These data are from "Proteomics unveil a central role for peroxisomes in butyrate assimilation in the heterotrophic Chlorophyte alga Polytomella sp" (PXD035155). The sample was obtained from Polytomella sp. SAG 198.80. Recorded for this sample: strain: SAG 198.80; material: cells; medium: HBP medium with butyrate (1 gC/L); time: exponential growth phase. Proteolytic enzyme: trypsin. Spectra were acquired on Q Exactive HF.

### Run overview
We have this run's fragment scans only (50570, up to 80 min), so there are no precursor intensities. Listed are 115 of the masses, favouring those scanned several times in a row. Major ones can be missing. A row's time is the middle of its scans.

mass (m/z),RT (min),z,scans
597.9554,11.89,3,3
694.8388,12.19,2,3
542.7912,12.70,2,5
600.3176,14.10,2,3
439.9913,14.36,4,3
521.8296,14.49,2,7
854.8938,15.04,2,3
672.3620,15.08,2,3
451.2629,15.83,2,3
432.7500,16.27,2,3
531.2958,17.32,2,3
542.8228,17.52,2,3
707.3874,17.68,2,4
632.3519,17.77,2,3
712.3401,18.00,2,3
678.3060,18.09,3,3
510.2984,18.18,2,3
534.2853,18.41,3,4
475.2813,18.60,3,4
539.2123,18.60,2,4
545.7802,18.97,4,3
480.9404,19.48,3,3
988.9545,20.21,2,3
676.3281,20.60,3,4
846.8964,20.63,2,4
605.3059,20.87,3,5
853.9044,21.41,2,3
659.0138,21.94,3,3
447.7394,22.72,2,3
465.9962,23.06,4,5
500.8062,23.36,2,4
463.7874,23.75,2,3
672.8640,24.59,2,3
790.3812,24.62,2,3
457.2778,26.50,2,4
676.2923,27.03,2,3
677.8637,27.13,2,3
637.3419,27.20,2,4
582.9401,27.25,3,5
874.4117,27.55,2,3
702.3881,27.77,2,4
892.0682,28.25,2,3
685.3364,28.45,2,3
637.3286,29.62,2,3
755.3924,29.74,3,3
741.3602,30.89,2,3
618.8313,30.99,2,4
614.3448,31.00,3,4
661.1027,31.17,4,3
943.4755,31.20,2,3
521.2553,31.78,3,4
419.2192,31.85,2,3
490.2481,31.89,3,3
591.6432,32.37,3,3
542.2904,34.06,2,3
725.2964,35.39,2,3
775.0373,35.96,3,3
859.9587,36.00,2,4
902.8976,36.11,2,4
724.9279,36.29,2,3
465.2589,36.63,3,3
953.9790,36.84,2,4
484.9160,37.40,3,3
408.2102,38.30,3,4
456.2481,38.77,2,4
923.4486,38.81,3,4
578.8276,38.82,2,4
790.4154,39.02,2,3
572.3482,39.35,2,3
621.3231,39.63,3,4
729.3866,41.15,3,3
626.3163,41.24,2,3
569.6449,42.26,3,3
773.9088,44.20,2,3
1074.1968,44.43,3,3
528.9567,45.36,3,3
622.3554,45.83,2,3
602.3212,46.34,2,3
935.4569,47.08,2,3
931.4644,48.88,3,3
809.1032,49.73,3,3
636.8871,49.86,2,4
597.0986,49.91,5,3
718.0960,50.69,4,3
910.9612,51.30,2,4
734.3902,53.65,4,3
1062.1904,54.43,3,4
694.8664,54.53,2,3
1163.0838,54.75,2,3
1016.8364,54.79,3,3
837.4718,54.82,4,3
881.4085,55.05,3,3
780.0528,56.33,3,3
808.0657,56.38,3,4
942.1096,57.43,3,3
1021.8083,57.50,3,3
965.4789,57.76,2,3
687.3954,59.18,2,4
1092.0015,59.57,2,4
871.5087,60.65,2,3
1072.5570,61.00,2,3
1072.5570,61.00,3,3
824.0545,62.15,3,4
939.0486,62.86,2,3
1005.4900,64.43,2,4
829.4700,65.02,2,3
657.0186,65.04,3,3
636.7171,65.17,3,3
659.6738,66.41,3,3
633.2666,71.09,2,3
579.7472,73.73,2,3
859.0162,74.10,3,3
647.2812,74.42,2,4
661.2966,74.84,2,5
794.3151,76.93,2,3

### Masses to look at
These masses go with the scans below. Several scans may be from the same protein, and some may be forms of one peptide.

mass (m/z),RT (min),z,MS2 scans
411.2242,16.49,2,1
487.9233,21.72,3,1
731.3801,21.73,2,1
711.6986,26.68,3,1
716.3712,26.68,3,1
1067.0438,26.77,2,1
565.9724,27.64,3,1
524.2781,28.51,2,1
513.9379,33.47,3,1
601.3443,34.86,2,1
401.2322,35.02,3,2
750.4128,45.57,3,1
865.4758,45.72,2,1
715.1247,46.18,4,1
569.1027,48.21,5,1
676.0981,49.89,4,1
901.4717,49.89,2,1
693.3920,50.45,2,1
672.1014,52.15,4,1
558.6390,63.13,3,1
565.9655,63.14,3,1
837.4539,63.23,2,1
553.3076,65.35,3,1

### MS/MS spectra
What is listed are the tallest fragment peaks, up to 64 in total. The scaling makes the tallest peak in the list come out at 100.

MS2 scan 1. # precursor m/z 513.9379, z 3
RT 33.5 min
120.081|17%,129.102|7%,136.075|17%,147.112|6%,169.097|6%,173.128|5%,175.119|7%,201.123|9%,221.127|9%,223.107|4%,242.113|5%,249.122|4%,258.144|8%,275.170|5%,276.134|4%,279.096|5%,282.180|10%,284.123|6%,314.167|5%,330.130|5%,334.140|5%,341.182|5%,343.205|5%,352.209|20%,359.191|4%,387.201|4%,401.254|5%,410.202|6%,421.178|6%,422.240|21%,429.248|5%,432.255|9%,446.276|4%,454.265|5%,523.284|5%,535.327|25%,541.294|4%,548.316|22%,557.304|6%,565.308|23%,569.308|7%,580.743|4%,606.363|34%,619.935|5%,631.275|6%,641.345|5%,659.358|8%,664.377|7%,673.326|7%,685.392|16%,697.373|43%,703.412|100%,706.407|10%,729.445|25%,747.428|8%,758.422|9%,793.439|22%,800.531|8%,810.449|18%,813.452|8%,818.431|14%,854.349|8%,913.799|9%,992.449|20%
ID: VTGTLSYDPALFQK
Match confidence: very high, 99%
Assigned peaks: {"immonium F": 120.081, "y1-H2O": 129.102, "immonium Y": 136.075, "y1": 147.112, "internal-PA": 169.097, "a2": 173.128, "b2": 201.123, "b3": 258.144, "y2": 275.170, "internal-FQ": 276.134, "internal-YD": 279.096, "internal-PAL": 282.180, "internal-DPA": 284.123, "b4-H2O": 341.182, "y6++": 352.209, "b4": 359.191, "y3": 422.240, "internal-PALF": 429.248, "b5-H2O": 454.265, "y4": 535.327, "b6-H2O": 541.294, "internal-PALFQ": 557.304, "y5": 606.363, "y6": 703.412, "y7": 818.431}

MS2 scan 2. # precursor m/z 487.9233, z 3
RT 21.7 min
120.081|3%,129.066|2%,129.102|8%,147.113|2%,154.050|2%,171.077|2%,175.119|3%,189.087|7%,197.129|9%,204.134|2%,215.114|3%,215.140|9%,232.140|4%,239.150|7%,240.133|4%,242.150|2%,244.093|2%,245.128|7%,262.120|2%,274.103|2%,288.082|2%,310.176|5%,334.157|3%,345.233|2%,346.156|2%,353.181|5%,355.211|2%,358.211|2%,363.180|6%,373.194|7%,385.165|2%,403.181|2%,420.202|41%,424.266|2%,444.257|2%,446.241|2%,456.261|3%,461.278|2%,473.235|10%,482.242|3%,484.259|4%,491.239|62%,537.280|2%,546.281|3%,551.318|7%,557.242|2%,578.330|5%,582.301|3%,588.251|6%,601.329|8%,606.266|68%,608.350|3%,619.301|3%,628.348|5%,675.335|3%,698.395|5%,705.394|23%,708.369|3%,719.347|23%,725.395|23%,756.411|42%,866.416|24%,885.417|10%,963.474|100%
ID: EIQKPFLDAGMGR
Match confidence: very high, 99%
Assigned peaks: {"immonium F": 120.081, "internal-AG": 129.066, "y1": 175.119, "y2-NH3": 215.114, "a2": 215.140, "y2": 232.140, "internal-IQ": 242.150, "internal-DAG": 244.093, "internal-PF": 245.128, "y3-NH3": 346.156, "b3-H2O": 353.181, "internal-PFL": 358.211, "y3": 363.180, "y4": 420.202, "y9-H2O++": 473.235, "y9++": 482.242, "y5": 491.239, "y10-H2O++": 537.280, "y10++": 546.281, "b5-H2O": 578.330, "y6-H2O": 588.251, "y6": 606.266, "y7": 719.347, "b6-H2O": 725.395, "y8": 866.416, "y9": 963.474}

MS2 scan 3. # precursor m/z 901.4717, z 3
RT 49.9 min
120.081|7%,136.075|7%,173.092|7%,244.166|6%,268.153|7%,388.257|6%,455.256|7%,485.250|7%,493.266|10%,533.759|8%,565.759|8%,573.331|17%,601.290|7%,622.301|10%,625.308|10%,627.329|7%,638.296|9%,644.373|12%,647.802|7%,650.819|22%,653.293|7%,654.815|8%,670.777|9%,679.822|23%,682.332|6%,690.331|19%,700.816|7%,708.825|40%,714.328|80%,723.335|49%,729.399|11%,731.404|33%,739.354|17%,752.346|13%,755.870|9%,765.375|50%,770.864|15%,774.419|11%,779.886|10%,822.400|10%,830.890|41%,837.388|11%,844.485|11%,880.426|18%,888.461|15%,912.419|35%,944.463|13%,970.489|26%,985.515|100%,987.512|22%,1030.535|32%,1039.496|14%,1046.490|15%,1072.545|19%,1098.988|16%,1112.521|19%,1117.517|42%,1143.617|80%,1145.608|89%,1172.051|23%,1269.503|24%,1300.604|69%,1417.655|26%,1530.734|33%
ID: M(ox)PGLAHPHLC(cam)LDSILEGISAGGAAGLK isolated at M+1
Match confidence: moderate, 75%
Alternatives: MP(ox)GLAHPHLC(cam)LDSILEGISAGGAAGLK isolated at M+1 [very low, 10%]
Same sequence; the site is what is uncertain.
Assigned peaks for the first candidate: {"y4": 388.257, "b10++": 565.759, "y7": 573.331, "b11++": 622.301, "y8": 644.373, "b12++": 679.822, "b13-H2O++": 714.328, "b13++": 723.335, "y9": 731.404, "b14-H2O++": 770.864, "b14++": 779.886, "y10": 844.485, "b9": 970.489, "y12": 1030.535, "b10-H2O": 1112.521, "y13": 1143.617}

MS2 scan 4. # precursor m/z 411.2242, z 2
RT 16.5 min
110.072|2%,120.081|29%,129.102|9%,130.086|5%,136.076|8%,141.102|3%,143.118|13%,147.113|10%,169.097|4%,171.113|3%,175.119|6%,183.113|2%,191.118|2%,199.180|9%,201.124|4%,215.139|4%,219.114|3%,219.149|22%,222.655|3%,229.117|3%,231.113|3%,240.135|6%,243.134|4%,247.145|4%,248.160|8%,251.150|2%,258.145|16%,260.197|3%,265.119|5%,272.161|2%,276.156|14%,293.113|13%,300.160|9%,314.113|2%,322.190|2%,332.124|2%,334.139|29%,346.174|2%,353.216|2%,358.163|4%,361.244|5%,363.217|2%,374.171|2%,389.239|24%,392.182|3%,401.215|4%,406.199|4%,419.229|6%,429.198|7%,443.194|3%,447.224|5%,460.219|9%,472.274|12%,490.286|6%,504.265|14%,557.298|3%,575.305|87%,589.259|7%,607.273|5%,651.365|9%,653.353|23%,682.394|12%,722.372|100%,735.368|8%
ID: VFADLEK
Match confidence: very high, 99%
Assigned peaks: {"immonium F": 120.081, "y1-H2O": 129.102, "y1-NH3": 130.086, "y1": 147.113, "internal-FA-CO": 191.118, "internal-DL-CO": 201.124, "internal-LE-CO": 215.139, "internal-FA": 219.114, "a2": 219.149, "internal-DL": 229.117, "internal-LE": 243.134, "b2": 247.145, "y2-H2O": 258.145, "y2": 276.156, "internal-FAD": 334.139, "internal-DLE": 358.163, "y3": 389.239, "internal-ADLE": 429.198, "internal-FADL": 447.224, "y4": 504.265, "y5-H2O": 557.298, "y5": 575.305, "y6": 722.372}

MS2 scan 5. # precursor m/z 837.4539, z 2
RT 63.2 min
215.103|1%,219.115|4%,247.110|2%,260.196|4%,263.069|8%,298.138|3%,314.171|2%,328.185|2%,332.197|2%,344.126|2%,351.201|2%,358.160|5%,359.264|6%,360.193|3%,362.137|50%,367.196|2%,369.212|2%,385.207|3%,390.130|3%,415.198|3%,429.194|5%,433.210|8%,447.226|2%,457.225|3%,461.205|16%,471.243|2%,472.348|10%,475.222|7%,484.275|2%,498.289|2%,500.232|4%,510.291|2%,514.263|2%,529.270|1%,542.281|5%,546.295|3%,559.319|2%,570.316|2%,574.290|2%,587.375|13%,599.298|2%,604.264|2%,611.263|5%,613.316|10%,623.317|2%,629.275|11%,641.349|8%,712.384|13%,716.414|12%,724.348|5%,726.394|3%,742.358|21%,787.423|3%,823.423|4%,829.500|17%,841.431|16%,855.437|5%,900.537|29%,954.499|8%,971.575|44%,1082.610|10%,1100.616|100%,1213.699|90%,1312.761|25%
ID: VDM(ox)VIEAALEDLVLK
Match confidence: very high, 99%
Assigned peaks: {"b2": 215.103, "internal-M(ox)V-CO": 219.115, "internal-M(ox)V": 247.110, "y2": 260.196, "internal-DM(ox)": 263.069, "b3-CH4SO": 298.138, "internal-IEA": 314.171, "internal-DLV": 328.185, "b3-H2O": 344.126, "internal-LED": 358.160, "y3": 359.264, "internal-M(ox)VI": 360.193, "b3": 362.137, "internal-IEAA": 385.207, "internal-ALED": 429.194, "a4": 433.210, "internal-EDLV": 457.225, "b4": 461.205, "internal-LEDL": 471.243, "y4": 472.348, "internal-DM(ox)VI": 475.222, "b5-CH4SO": 510.291, "a5": 546.295, "b5": 574.290, "y5": 587.375, "y6": 716.414, "y7": 829.500, "y8": 900.537, "y9": 971.575, "y10-H2O": 1082.610, "y10": 1100.616, "y11": 1213.699, "y12": 1312.761}

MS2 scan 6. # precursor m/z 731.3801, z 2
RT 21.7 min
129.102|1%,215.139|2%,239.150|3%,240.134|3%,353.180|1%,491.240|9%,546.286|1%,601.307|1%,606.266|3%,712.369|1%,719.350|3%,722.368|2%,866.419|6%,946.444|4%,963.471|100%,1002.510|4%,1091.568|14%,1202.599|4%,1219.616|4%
The same neutral mass as scan 2, at another charge and at about the same time. Recurring here: that scan's y5, y6, y7, y8, y9 and y10++.
ID: EIQKPFLDAGMGR
Match confidence: very high, 99%
Assigned peaks: {"a2": 215.139, "b3-H2O": 353.180, "y5": 491.240, "y10++": 546.286, "y11-H2O++": 601.307, "y6": 606.266, "y7": 719.350, "p-H2O++": 722.368, "y8": 866.419, "y9-NH3": 946.444, "y9": 963.471, "y10": 1091.568, "y11-NH3": 1202.599, "y11": 1219.616}

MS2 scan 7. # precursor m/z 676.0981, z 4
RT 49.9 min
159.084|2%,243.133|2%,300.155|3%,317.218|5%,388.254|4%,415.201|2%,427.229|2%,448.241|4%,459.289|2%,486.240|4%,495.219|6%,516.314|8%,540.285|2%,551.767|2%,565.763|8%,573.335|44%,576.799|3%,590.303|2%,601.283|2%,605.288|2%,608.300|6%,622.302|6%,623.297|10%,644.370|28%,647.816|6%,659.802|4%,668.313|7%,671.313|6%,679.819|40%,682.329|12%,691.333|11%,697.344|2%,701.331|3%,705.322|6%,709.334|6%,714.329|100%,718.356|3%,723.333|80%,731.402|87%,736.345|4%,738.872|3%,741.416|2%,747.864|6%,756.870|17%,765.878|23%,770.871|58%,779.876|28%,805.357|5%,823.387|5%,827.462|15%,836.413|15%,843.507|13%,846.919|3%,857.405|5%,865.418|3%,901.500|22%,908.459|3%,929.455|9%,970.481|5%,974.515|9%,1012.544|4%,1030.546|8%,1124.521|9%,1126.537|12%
ID: M(ox)PGLAHPHLC(cam)LDSILEGISAGGAAGLK
Match confidence: very high, 99%
Assigned peaks: {"internal-LE": 243.133, "internal-LEG": 300.155, "y3": 317.218, "y4": 388.254, "b4": 415.201, "y5": 459.289, "b5": 486.240, "y6": 516.314, "b10++": 565.763, "y7": 573.335, "b6-H2O": 605.288, "b11++": 622.302, "b6": 623.297, "y8": 644.370, "b12++": 679.819, "b13-H2O++": 714.329, "b13++": 723.333, "y9": 731.402, "internal-PHLC(cam)LD": 736.345, "b14-H2O++": 770.871, "b14++": 779.876, "y10-NH3": 827.462, "b15++": 836.413, "b8": 857.405, "y11": 901.500, "b17++": 929.455, "b9": 970.481, "y12-H2O": 1012.544, "y12": 1030.546}

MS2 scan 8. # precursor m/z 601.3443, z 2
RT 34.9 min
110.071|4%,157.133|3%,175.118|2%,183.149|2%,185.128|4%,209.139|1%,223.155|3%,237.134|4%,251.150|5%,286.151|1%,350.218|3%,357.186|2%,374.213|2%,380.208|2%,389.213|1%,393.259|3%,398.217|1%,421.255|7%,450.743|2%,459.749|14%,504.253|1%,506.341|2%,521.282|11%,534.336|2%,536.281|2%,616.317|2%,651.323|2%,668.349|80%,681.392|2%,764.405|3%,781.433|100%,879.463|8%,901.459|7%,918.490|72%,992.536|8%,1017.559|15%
ID: ALVHLFFAQR
Match confidence: very high, 99%
Assigned peaks: {"immonium H": 110.071, "a2": 157.133, "y1": 175.118, "b2": 185.128, "internal-VH-CO": 209.139, "internal-HL-CO": 223.155, "internal-VH": 237.134, "internal-HL": 251.150, "y2-NH3": 286.151, "internal-LVH": 350.218, "y3-NH3": 357.186, "y3": 374.213, "a4": 393.259, "internal-HLF": 398.217, "b4": 421.255, "y7++": 459.749, "y4-NH3": 504.253, "a5": 506.341, "y4": 521.282, "b5": 534.336, "y5-NH3": 651.323, "y5": 668.349, "y6-NH3": 764.405, "y6": 781.433, "y7-NH3": 901.459, "y7": 918.490, "y8": 1017.559}

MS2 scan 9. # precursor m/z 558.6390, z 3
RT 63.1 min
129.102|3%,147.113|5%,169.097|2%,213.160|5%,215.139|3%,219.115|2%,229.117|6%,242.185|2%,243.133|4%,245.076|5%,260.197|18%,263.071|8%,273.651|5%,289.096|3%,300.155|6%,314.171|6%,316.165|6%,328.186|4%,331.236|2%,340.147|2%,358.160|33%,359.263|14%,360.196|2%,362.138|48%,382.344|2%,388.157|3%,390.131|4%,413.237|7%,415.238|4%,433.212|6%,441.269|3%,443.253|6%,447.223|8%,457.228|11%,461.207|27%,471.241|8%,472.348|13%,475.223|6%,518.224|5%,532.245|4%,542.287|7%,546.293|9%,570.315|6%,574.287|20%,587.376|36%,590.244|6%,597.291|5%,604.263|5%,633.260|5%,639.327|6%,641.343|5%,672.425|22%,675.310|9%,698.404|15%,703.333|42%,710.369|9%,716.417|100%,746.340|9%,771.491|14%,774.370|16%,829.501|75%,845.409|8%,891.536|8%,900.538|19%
The same neutral mass as scan 5, in a different charge state and at about the same time. Recurring here: that scan's b5, y2, y3, y4, y5, y6, y7 and y8.
ID: VDM(ox)VIEAALEDLVLK
Match confidence: very high, 99%
Assigned peaks: {"y1-H2O": 129.102, "y1": 147.113, "internal-VI": 213.160, "internal-IE-CO": 215.139, "internal-DL": 229.117, "y2-H2O": 242.185, "internal-IE": 243.133, "internal-ED": 245.076, "y2": 260.197, "internal-DM(ox)": 263.071, "internal-IEA": 314.171, "internal-DLV": 328.186, "internal-LED-H2O": 340.147, "internal-LED": 358.160, "y3": 359.263, "internal-M(ox)VI": 360.196, "b3": 362.138, "internal-VIEA": 413.237, "a4": 433.212, "internal-DLVL": 441.269, "internal-EDLV": 457.228, "b4": 461.207, "internal-LEDL": 471.241, "y4": 472.348, "internal-DM(ox)VI": 475.223, "a5": 546.293, "b5": 574.287, "y5": 587.376, "y6-H2O": 698.404, "b6": 703.333, "b7-CH4SO": 710.369, "y6": 716.417, "b7": 774.370, "y7": 829.501, "b8": 845.409, "y8": 900.538}

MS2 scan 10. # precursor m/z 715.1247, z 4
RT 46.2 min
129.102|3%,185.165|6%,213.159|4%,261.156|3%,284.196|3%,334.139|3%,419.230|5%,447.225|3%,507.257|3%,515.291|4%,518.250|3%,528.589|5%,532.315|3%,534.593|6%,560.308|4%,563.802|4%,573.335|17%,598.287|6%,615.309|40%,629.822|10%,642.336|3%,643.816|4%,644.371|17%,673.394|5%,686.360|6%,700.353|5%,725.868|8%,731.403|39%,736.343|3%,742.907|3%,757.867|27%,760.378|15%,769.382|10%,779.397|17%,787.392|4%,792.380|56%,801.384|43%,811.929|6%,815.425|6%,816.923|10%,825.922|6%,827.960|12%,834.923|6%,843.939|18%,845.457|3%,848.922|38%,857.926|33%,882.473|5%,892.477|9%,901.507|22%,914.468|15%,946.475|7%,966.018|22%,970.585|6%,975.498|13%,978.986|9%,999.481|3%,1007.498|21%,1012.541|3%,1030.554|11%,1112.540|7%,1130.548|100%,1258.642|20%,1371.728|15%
Compared with scan 7, this peptide measures about 156.11 Da heavier. Recurring here: that scan's y7, y8, y9, y11 and y12. Shifted by that mass, divided by the ion's charge: that scan's b5 to 642.336 (b6 here), b6 to 779.397 (b7 here), b10++ to 643.816 (b11++ here), b11++ to 700.353 (b12++ here), b12++ to 757.867 (b13++ here).
ID: RM(ox)PGLAHPHLC(cam)LDSILEGISAGGAAGLK
Match confidence: very high, 98%
Assigned peaks: {"y1-H2O": 129.102, "b9++": 507.257, "b14+++": 534.593, "b10++": 563.802, "y7": 573.335, "b6": 642.336, "b11++": 643.816, "y8": 644.371, "b12++": 700.353, "y9": 731.403, "internal-PHLC(cam)LD": 736.343, "b13++": 757.867, "b7": 779.397, "b14-H2O++": 792.380, "b14++": 801.384, "b15-H2O++": 848.922, "b15++": 857.926, "y11": 901.507, "b16++": 914.468, "b17++": 978.986, "b18++": 1007.498, "y12-H2O": 1012.541, "y12": 1030.554}
Apparently also in the isolation window: VLFEGILLKPSMVTPGAENK/3 at m/z 715.06, with b2 213.159, y2 261.156, y6 615.309, y8 815.425, y11 1130.548, y12 1258.642, y13 1371.728

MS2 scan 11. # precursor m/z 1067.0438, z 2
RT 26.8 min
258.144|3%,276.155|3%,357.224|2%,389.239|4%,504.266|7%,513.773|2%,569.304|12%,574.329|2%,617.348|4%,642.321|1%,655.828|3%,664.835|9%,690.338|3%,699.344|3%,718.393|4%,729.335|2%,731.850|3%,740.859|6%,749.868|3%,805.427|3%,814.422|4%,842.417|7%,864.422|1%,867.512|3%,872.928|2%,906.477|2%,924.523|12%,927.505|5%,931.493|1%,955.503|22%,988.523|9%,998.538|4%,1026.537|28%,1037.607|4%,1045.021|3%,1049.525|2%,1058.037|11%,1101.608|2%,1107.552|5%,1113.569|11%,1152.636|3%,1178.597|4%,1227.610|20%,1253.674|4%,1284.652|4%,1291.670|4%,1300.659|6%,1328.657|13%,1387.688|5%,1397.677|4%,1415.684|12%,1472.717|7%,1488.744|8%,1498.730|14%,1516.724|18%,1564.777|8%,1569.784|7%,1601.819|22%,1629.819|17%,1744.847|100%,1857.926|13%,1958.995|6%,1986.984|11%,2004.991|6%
ID: VTRPDC(cam)ILASNTSTIDIEK
Match confidence: very high, 99%
Assigned peaks: {"y2-H2O": 258.144, "y2": 276.155, "b3": 357.224, "y3": 389.239, "y4": 504.266, "b9++": 513.773, "b5": 569.304, "y5": 617.348, "b12-H2O++": 655.828, "b12++": 664.835, "b13-H2O++": 699.344, "y6": 718.393, "b6": 729.335, "b14-H2O++": 749.868, "y7": 805.427, "a7": 814.422, "b7": 842.417, "b16-NH3++": 864.422, "b16++": 872.928, "y8": 906.477, "a8": 927.505, "b8": 955.503, "a9": 998.538, "b9": 1026.537, "p-H2O++": 1058.037, "y10": 1107.552, "b10": 1113.569, "y11": 1178.597, "b11": 1227.610, "y12": 1291.670, "a12": 1300.659, "b12": 1328.657, "a13": 1387.688, "b13-H2O": 1397.677, "b13": 1415.684, "a14": 1488.744, "b14-H2O": 1498.730, "b14": 1516.724, "y14": 1564.777, "a15": 1601.819, "b15": 1629.819, "b16": 1744.847, "b17": 1857.926, "b18": 1986.984}

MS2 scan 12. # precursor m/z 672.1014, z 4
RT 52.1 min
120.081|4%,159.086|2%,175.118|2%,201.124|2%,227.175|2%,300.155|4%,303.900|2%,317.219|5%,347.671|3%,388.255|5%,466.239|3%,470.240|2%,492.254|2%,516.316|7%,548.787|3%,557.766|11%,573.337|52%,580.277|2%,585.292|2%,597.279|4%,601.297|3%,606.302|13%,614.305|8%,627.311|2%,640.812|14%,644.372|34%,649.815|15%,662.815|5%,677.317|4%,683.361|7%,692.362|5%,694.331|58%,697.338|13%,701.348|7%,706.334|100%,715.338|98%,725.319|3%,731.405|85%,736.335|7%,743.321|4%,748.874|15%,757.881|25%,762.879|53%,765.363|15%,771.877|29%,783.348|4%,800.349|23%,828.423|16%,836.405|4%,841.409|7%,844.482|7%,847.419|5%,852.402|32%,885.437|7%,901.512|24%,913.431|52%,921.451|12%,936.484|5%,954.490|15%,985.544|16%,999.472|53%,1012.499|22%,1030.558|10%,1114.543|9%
Against scan 7, this peptide measures about 15.99 Da lighter. Recurring here: that scan's y3, y4, y6, y7, y8, y9, y11 and y12. Shifted by that mass, divided by the ion's charge: scan 7's b8 to 841.409, b9 to 954.490, b10++ to 557.766, b11++ to 614.305, b13++ to 715.338.
ID: MPGLAHPHLC(cam)LDSILEGISAGGAAGLK
Match confidence: very high, 99%
Assigned peaks: {"internal-SI": 201.124, "internal-IL": 227.175, "internal-LEG": 300.155, "y3": 317.219, "y4": 388.255, "b5": 470.240, "y6": 516.316, "b10++": 557.766, "y7": 573.337, "b11++": 614.305, "y8": 644.372, "b12-H2O++": 662.815, "b13-H2O++": 706.334, "b13++": 715.338, "y9": 731.405, "b14-H2O++": 762.879, "b14++": 771.877, "b15++": 828.423, "b8": 841.409, "y10": 844.482, "y11": 901.512, "b17++": 921.451, "b9-H2O": 936.484, "b9": 954.490, "b19-H2O++": 1012.499, "y12": 1030.558, "b10": 1114.543}

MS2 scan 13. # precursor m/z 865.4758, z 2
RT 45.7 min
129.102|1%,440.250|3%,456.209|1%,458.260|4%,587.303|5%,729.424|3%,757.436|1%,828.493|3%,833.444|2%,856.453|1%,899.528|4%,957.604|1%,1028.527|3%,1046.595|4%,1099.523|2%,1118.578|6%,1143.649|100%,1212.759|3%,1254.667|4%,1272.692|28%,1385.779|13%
ID: TDKLEPFAVAQEIIR
Match confidence: very high, 99%
Assigned peaks: {"b4-H2O": 440.250, "b4": 458.260, "b5": 587.303, "y6": 729.424, "y13++": 757.436, "y7": 828.493, "y8": 899.528, "y9": 1046.595, "y10": 1143.649, "y11": 1272.692, "y12": 1385.779}

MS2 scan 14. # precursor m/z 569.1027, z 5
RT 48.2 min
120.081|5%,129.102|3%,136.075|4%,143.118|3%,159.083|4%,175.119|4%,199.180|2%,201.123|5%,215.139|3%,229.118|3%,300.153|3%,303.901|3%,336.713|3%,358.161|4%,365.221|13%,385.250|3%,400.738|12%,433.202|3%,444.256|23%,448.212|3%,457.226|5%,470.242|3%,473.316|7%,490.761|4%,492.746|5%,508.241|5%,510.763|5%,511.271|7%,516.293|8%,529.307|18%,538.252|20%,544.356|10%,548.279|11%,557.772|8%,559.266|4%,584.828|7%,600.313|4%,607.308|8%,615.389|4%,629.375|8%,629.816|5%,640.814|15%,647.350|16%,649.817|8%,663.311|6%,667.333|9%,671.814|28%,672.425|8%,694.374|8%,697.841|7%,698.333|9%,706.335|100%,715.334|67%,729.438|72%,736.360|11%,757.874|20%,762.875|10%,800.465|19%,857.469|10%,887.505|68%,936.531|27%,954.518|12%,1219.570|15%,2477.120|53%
Relative to scan 12, the neutral mass is about 156.10 Da heavier. Recurring here: scan 12's b5, b10++ and b13++. Shifted by that mass: scan 12's y3 to 473.316 (y4 here), y4 to 544.356 (y5 here), y6 to 672.425 (y7 here), y7 to 729.438 (y8 here), y8 to 800.465 (y9 here).
ID: MPGLAHPHLC(cam)LDSILEGISAGGAAGLKR
Match confidence: very high, 99%
Assigned peaks: {"y1": 175.119, "internal-SI": 201.123, "internal-LD": 229.118, "internal-LEG": 300.153, "y7++": 336.713, "y8++": 365.221, "y9++": 400.738, "y10++": 444.256, "b12+++": 448.212, "b5": 470.242, "y4": 473.316, "y12++": 529.307, "y5": 544.356, "b10++": 557.772, "y13-H2O++": 584.828, "b6": 607.308, "y6": 615.389, "b12++": 671.814, "y7": 672.425, "b13-H2O++": 706.335, "b13++": 715.334, "y8": 729.438, "b14-H2O++": 762.875, "y9": 800.465, "y10": 887.505}

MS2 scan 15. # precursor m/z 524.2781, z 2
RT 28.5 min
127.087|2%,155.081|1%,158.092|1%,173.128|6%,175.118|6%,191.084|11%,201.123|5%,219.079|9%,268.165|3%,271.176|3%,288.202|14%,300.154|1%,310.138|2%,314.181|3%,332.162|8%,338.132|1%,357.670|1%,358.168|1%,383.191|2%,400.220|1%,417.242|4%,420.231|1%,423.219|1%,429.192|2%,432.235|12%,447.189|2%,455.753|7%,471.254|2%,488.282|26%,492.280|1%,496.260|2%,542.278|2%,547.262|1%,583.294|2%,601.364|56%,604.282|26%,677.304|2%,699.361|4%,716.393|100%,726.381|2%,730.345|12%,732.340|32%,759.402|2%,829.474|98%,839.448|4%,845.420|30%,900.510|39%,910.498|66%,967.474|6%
ID: M(ox)ALDIAELR
Match confidence: very high, 99%
Assigned peaks: {"b2-CH4SO": 155.081, "y1-NH3": 158.092, "y1": 175.118, "a2": 191.084, "b2": 219.079, "b3-CH4SO": 268.165, "y2-NH3": 271.176, "y2": 288.202, "internal-ALD": 300.154, "b3": 332.162, "b4-CH4SO": 383.191, "y3-NH3": 400.220, "y3": 417.242, "b4": 447.189, "y4-NH3": 471.254, "y4": 488.282, "p-CH4SO++": 492.280, "y5": 601.364, "y6-NH3": 699.361, "y6": 716.393, "y7": 829.474, "y8": 900.510}

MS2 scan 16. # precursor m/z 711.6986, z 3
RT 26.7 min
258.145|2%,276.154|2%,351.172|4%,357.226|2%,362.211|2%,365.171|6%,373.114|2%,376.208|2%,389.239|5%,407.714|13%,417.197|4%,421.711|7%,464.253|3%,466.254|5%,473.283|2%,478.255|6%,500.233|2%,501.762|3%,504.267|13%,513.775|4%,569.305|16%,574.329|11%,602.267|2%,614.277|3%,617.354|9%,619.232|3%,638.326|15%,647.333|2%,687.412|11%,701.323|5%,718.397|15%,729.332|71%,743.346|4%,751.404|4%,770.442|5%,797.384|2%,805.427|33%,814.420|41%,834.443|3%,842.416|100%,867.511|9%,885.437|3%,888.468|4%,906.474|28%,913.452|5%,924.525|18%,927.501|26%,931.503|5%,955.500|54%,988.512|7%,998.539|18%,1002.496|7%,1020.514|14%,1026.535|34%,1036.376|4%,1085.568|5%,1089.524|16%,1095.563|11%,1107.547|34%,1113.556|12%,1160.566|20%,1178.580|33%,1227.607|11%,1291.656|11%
The same neutral mass as scan 11, in a different charge state and at about the same time. Recurring here: that scan's y4, y5, y6, y7, y8, y10, y11 and y12.
ID: VTRPDC(cam)ILASNTSTIDIEK
Match confidence: very high, 99%
Assigned peaks: {"y2-H2O": 258.145, "y2": 276.154, "b3": 357.226, "b6++": 365.171, "internal-PDC(cam)": 373.114, "y3": 389.239, "internal-STID": 417.197, "b7++": 421.711, "b8++": 478.255, "y9-H2O++": 501.762, "y4": 504.267, "b9++": 513.775, "b5": 569.305, "y5": 617.354, "y6": 718.397, "b6": 729.332, "y7": 805.427, "a7": 814.420, "b7": 842.416, "y8-H2O": 888.468, "y8": 906.474, "a8": 927.501, "b8": 955.500, "a9": 998.539, "y9-H2O": 1002.496, "y9": 1020.514, "b9": 1026.535, "a10": 1085.568, "y10-H2O": 1089.524, "b10-H2O": 1095.563, "y10": 1107.547, "b10": 1113.556, "y11-H2O": 1160.566, "y11": 1178.580, "b11": 1227.607, "y12": 1291.656}

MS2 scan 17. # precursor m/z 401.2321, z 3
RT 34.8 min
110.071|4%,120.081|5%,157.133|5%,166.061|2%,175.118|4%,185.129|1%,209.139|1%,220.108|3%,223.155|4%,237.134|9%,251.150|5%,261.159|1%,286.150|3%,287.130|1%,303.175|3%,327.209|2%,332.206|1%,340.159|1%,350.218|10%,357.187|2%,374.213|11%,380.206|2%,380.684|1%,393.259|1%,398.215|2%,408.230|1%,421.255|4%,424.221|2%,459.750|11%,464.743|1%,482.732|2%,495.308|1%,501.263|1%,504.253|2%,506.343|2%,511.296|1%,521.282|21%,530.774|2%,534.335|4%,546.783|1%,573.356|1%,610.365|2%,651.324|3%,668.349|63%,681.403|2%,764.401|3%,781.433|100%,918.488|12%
Same neutral mass as scan 8, in a different charge state and at about the same time. Recurring here: that scan's b5, y1, y3, y4, y5, y6, y7 and y7++.
ID: ALVHLFFAQR
Match confidence: very high, 99%
Assigned peaks: {"immonium H": 110.071, "immonium F": 120.081, "a2": 157.133, "y1": 175.118, "b2": 185.129, "internal-VH-CO": 209.139, "internal-HL-CO": 223.155, "internal-VH": 237.134, "internal-HL": 251.150, "internal-LF": 261.159, "y2-NH3": 286.150, "y2": 303.175, "b6-H2O++": 332.206, "internal-LVH": 350.218, "y3-NH3": 357.187, "y3": 374.213, "a4": 393.259, "internal-HLF": 398.215, "internal-LFF": 408.230, "b4": 421.255, "y7++": 459.750, "y4-NH3": 504.253, "a5": 506.343, "y4": 521.282, "b5": 534.335, "y5-NH3": 651.324, "y5": 668.349, "b6": 681.403, "y6-NH3": 764.401, "y6": 781.433, "y7": 918.488}

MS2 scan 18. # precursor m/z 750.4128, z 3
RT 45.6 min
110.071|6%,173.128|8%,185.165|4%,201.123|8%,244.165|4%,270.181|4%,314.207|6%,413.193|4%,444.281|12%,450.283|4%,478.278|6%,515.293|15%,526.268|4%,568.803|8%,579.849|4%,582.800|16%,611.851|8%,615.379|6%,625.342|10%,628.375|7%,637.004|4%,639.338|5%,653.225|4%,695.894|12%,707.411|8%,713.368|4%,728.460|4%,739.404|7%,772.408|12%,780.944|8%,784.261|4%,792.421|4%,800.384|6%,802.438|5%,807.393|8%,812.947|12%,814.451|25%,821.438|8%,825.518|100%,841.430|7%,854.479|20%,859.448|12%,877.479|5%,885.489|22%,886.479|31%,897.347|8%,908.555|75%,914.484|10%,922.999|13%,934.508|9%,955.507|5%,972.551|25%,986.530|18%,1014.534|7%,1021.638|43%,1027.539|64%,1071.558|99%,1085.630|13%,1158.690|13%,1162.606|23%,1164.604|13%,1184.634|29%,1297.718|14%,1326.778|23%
ID: LVGAHFFSPAHIM(ox)PLLEVVR
Match confidence: very high, 99%
Assigned peaks: {"immonium H": 110.071, "a2": 185.165, "b3": 270.181, "internal-GAHF": 413.193, "a5": 450.283, "b5": 478.278, "y10-CH4SO++": 579.849, "b11++": 582.800, "y10++": 611.851, "y5": 615.379, "b6": 625.342, "b12++": 639.338, "y12++": 695.894, "y13-CH4SO++": 707.411, "y6": 728.460, "y13++": 739.404, "b7": 772.408, "y14-CH4SO++": 780.944, "y14++": 812.947, "y7": 825.518, "b8-H2O": 841.430, "y15-CH4SO++": 854.479, "b8": 859.448, "y15-H2O++": 877.479, "y15++": 886.479, "y8-CH4SO": 908.555, "y8": 972.551, "y9-CH4SO": 1021.638, "b10": 1027.539, "y9": 1085.630, "y10-CH4SO": 1158.690, "b11": 1164.604, "y12-CH4SO": 1326.778}

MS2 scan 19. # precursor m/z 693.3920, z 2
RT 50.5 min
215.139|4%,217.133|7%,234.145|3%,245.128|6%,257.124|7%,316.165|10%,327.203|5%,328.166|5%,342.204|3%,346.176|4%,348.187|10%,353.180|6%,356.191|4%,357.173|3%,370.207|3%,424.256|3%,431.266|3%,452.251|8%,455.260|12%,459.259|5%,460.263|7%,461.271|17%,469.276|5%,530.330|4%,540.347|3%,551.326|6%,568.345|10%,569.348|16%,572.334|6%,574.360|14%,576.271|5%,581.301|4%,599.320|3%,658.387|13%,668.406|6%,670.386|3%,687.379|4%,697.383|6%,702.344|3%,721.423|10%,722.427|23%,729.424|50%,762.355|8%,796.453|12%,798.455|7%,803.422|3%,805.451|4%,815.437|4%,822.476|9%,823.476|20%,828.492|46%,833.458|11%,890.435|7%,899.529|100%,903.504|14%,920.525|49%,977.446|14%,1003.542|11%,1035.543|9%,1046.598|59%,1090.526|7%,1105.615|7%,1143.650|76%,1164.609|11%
Relative to scan 13, this peptide measures about 344.17 Da lighter. The peaks in common include that scan's y6, y7, y8, y9 and y10.
ID: LEPFAVAQEIIR
Match confidence: very high, 99%
Assigned peaks: {"a2": 215.139, "internal-PF-CO": 217.133, "internal-PF": 245.128, "internal-PFA": 316.165, "internal-AVAQ": 370.207, "y4": 530.330, "y10++": 572.334, "y5": 658.387, "y6": 729.424, "y7": 828.492, "y8": 899.529, "y9": 1046.598, "y10": 1143.650}

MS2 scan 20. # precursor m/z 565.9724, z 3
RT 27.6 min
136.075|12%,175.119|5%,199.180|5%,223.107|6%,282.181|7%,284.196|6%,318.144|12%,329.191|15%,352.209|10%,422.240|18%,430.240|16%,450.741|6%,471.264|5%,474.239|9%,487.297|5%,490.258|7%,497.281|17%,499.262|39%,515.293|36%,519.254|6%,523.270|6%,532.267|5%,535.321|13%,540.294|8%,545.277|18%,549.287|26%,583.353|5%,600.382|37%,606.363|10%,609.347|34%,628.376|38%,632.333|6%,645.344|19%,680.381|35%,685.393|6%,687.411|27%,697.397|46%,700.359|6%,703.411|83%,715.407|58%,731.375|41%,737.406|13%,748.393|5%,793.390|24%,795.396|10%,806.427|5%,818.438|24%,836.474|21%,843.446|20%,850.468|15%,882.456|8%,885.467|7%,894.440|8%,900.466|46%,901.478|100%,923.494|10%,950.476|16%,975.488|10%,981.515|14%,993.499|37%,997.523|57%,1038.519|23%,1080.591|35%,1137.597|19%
Relative to scan 1, the neutral mass is about 156.10 Da heavier. The peaks in common include scan 1's y3, y4, y5, y6, y6++ and y7. Shifted by that mass: scan 1's b4 to 515.293 (b5 here).
ID: RVTGTLSYDPALFQK
Match confidence: very high, 99%
Assigned peaks: {"immonium Y": 136.075, "internal-PAL": 282.181, "y6++": 352.209, "y3": 422.240, "a5": 487.297, "b5-H2O": 497.281, "b5": 515.293, "y4": 535.321, "a6": 600.382, "y5": 606.363, "b6": 628.376, "a7": 687.411, "b7-H2O": 697.397, "y6": 703.411, "b7": 715.407, "y7": 818.438, "b9-H2O": 975.488, "b9": 993.499}

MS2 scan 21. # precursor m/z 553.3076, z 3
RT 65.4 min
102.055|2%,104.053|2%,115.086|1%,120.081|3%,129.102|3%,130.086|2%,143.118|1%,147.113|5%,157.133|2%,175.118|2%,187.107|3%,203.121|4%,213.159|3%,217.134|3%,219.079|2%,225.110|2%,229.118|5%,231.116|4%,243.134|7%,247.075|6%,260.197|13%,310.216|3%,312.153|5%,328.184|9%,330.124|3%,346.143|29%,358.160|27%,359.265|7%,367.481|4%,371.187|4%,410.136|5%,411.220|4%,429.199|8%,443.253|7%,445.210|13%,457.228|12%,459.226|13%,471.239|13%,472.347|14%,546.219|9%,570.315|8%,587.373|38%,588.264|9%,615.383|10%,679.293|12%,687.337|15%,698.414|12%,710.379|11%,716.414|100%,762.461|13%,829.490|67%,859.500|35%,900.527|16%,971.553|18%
Compared with scan 5, this peptide measures about 15.99 Da lighter. Recurring here: that scan's y2, y3, y4, y5, y6, y7 and y8. Shifted by that mass: that scan's b3 to 346.143, b4 to 445.210.
ID: VDMVIEAALEDLVLK
Match confidence: very high, 99%
Assigned peaks: {"immonium E": 102.055, "immonium M": 104.053, "y1-H2O": 129.102, "y1-NH3": 130.086, "y1": 147.113, "a2": 187.107, "internal-MV-CO": 203.121, "internal-VI": 213.159, "internal-DM-CO": 219.079, "internal-DL": 229.118, "internal-MV": 231.116, "internal-IE": 243.134, "internal-DM": 247.075, "y2": 260.197, "internal-DLV": 328.184, "b3": 346.143, "internal-LED": 358.160, "y3": 359.265, "internal-ALED": 429.199, "b4": 445.210, "internal-EDLV": 457.228, "internal-DMVI": 459.226, "y4": 472.347, "y5": 587.373, "b6": 687.337, "y6-H2O": 698.414, "y6": 716.414, "y7": 829.490, "y8": 900.527}

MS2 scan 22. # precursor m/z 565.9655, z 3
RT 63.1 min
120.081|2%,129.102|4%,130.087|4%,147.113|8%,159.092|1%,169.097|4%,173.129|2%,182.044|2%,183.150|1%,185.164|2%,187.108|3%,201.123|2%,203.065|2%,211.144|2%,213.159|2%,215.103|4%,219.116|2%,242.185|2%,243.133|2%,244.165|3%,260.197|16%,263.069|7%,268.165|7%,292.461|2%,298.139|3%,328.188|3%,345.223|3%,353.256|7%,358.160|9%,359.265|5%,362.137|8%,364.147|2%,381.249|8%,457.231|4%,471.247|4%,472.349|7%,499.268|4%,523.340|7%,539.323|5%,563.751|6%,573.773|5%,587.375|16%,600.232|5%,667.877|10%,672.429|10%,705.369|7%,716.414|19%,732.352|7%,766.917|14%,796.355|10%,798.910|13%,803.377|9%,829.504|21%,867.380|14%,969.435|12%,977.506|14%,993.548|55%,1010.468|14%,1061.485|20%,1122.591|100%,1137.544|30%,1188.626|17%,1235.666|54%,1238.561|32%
Against scan 9, the neutral mass is about 21.98 Da heavier. Shared peaks include that scan's b3, y1, y2, y3, y4, y5, y6 and y7. Moved by the same mass: that scan's b7 to 796.355, b8 to 867.380.
ID: VDM(ox)VIEAALEDLVLK and a sodium ion in place of a proton (+21.982 Da), position not fixed by the fragments
Match confidence: high, 90%
Assigned peaks: {"y1-H2O": 129.102, "y1-NH3": 130.087, "y1": 147.113, "internal-VI-CO": 185.164, "a2": 187.108, "internal-VI": 213.159, "b2": 215.103, "y2-H2O": 242.185, "internal-LE": 243.133, "y2": 260.197, "internal-DM(ox)": 263.069, "b3-CH4SO": 298.139, "internal-DLV": 328.188, "internal-LED": 358.160, "y3": 359.265, "b3": 362.137, "internal-EDLV": 457.231, "internal-LEDL": 471.247, "y4": 472.349, "y5": 587.375, "y12++": 667.877, "y6": 716.414, "b7-CH4SO": 732.352, "y14-CH4SO++": 766.917, "b7": 796.355, "y14++": 798.910, "y7": 829.504, "b8": 867.380, "y10": 1122.591, "y11": 1235.666}

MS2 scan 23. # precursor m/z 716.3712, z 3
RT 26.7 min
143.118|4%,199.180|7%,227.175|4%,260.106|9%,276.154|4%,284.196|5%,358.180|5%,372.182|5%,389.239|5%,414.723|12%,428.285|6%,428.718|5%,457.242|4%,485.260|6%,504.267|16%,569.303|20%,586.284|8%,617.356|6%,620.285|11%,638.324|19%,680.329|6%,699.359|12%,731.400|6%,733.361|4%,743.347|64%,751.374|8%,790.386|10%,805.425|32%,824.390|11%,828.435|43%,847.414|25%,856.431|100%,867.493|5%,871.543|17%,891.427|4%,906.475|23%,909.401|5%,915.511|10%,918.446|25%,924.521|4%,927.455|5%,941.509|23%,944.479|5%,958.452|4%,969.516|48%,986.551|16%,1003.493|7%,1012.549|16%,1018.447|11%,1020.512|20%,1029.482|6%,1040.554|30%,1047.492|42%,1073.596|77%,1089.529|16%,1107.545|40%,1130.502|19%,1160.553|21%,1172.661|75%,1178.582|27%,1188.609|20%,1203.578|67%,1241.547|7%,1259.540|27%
Against scan 16, this peptide measures about 14.02 Da heavier. Recurring here: that scan's y3, y4, y5, y7, y8, y9, y10 and y11. Moved by the same mass, divided by the ion's charge: scan 16's b6 to 743.347, b6++ to 372.182, b7 to 856.431, b7++ to 428.718, b8 to 969.516.
ID: VTRPDC(pam)ILASNTSTIDIEK
Match confidence: high, 90%
Assigned peaks: {"internal-IL-CO": 199.180, "internal-IL": 227.175, "y2": 276.154, "b6++": 372.182, "y3": 389.239, "b7++": 428.718, "b8++": 485.260, "y4": 504.267, "b5": 569.303, "y5": 617.356, "b6": 743.347, "y7": 805.425, "a7": 828.435, "y15++": 847.414, "b7": 856.431, "y8": 906.475, "b8": 969.516, "y9-NH3": 1003.493, "y9": 1020.512, "b9": 1040.554, "y10-H2O": 1089.529, "y10": 1107.545, "y11": 1178.582}

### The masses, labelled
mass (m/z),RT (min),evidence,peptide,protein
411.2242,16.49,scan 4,VFADLEK,3-hydroxyacyl-CoA dehydrogenase (A0A7S0UTE4)
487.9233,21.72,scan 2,EIQKPFLDAGMGR,3-hydroxyacyl-CoA dehydrogenase (A0A7S0UTE4)
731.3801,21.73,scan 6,EIQKPFLDAGMGR,3-hydroxyacyl-CoA dehydrogenase (A0A7S0UTE4)
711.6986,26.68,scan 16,VTRPDC(cam)ILASNTSTIDIEK,3-hydroxyacyl-CoA dehydrogenase (A0A7S0UTE4)
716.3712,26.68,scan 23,VTRPDC(pam)ILASNTSTIDIEK,3-hydroxyacyl-CoA dehydrogenase (A0A7S0UTE4)
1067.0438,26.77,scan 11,VTRPDC(cam)ILASNTSTIDIEK,3-hydroxyacyl-CoA dehydrogenase (A0A7S0UTE4)
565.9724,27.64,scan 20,RVTGTLSYDPALFQK,3-hydroxyacyl-CoA dehydrogenase (A0A7S0UTE4)
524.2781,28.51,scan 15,M(ox)ALDIAELR,3-hydroxyacyl-CoA dehydrogenase (A0A7S0UTE4)
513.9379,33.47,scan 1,VTGTLSYDPALFQK,3-hydroxyacyl-CoA dehydrogenase (A0A7S0UTE4)
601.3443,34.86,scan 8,ALVHLFFAQR,3-hydroxyacyl-CoA dehydrogenase (A0A7S0UTE4)
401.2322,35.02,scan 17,ALVHLFFAQR,3-hydroxyacyl-CoA dehydrogenase (A0A7S0UTE4)
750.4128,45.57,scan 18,LVGAHFFSPAHIM(ox)PLLEVVR,3-hydroxyacyl-CoA dehydrogenase (A0A7S0UTE4)
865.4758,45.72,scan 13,TDKLEPFAVAQEIIR,3-hydroxyacyl-CoA dehydrogenase (A0A7S0UTE4)
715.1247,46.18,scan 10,RM(ox)PGLAHPHLC(cam)LDSILEGISAGGAAGLK,3-hydroxyacyl-CoA dehydrogenase (A0A7S0UTE4)
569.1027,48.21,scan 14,MPGLAHPHLC(cam)LDSILEGISAGGAAGLKR,3-hydroxyacyl-CoA dehydrogenase (A0A7S0UTE4)
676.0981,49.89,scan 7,M(ox)PGLAHPHLC(cam)LDSILEGISAGGAAGLK,3-hydroxyacyl-CoA dehydrogenase (A0A7S0UTE4)
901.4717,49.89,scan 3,M(ox)PGLAHPHLC(cam)LDSILEGISAGGAAGLK isolated at M+1 (site uncertain),3-hydroxyacyl-CoA dehydrogenase (A0A7S0UTE4)
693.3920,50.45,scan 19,LEPFAVAQEIIR,3-hydroxyacyl-CoA dehydrogenase (A0A7S0UTE4)
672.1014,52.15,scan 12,MPGLAHPHLC(cam)LDSILEGISAGGAAGLK,3-hydroxyacyl-CoA dehydrogenase (A0A7S0UTE4)
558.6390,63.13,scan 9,VDM(ox)VIEAALEDLVLK,3-hydroxyacyl-CoA dehydrogenase (A0A7S0UTE4)
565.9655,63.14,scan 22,VDM(ox)VIEAALEDLVLK with a sodium ion in place of a proton (+21.982 Da) (unlocalised),3-hydroxyacyl-CoA dehydrogenase (A0A7S0UTE4)
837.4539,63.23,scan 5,VDM(ox)VIEAALEDLVLK,3-hydroxyacyl-CoA dehydrogenase (A0A7S0UTE4)
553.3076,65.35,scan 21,VDMVIEAALEDLVLK,3-hydroxyacyl-CoA dehydrogenase (A0A7S0UTE4)

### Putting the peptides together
- Scans 1, 2, 3, 4, 5, 6, 7, 8, 9, 10, 11, 12, 13, 14, 15, 16, 17, 18, 19, 20, 21, 22 and 23: 14 peptides of 3-hydroxyacyl-CoA dehydrogenase (PPAR00522_LOCUS4198, A0A7S0UTE4, Polytomella parva). These scans cover residues 193-201, 211-225, 234-262, 278-287, 335-347, 372-401, 404-429 and 444-463 of its 747 residues.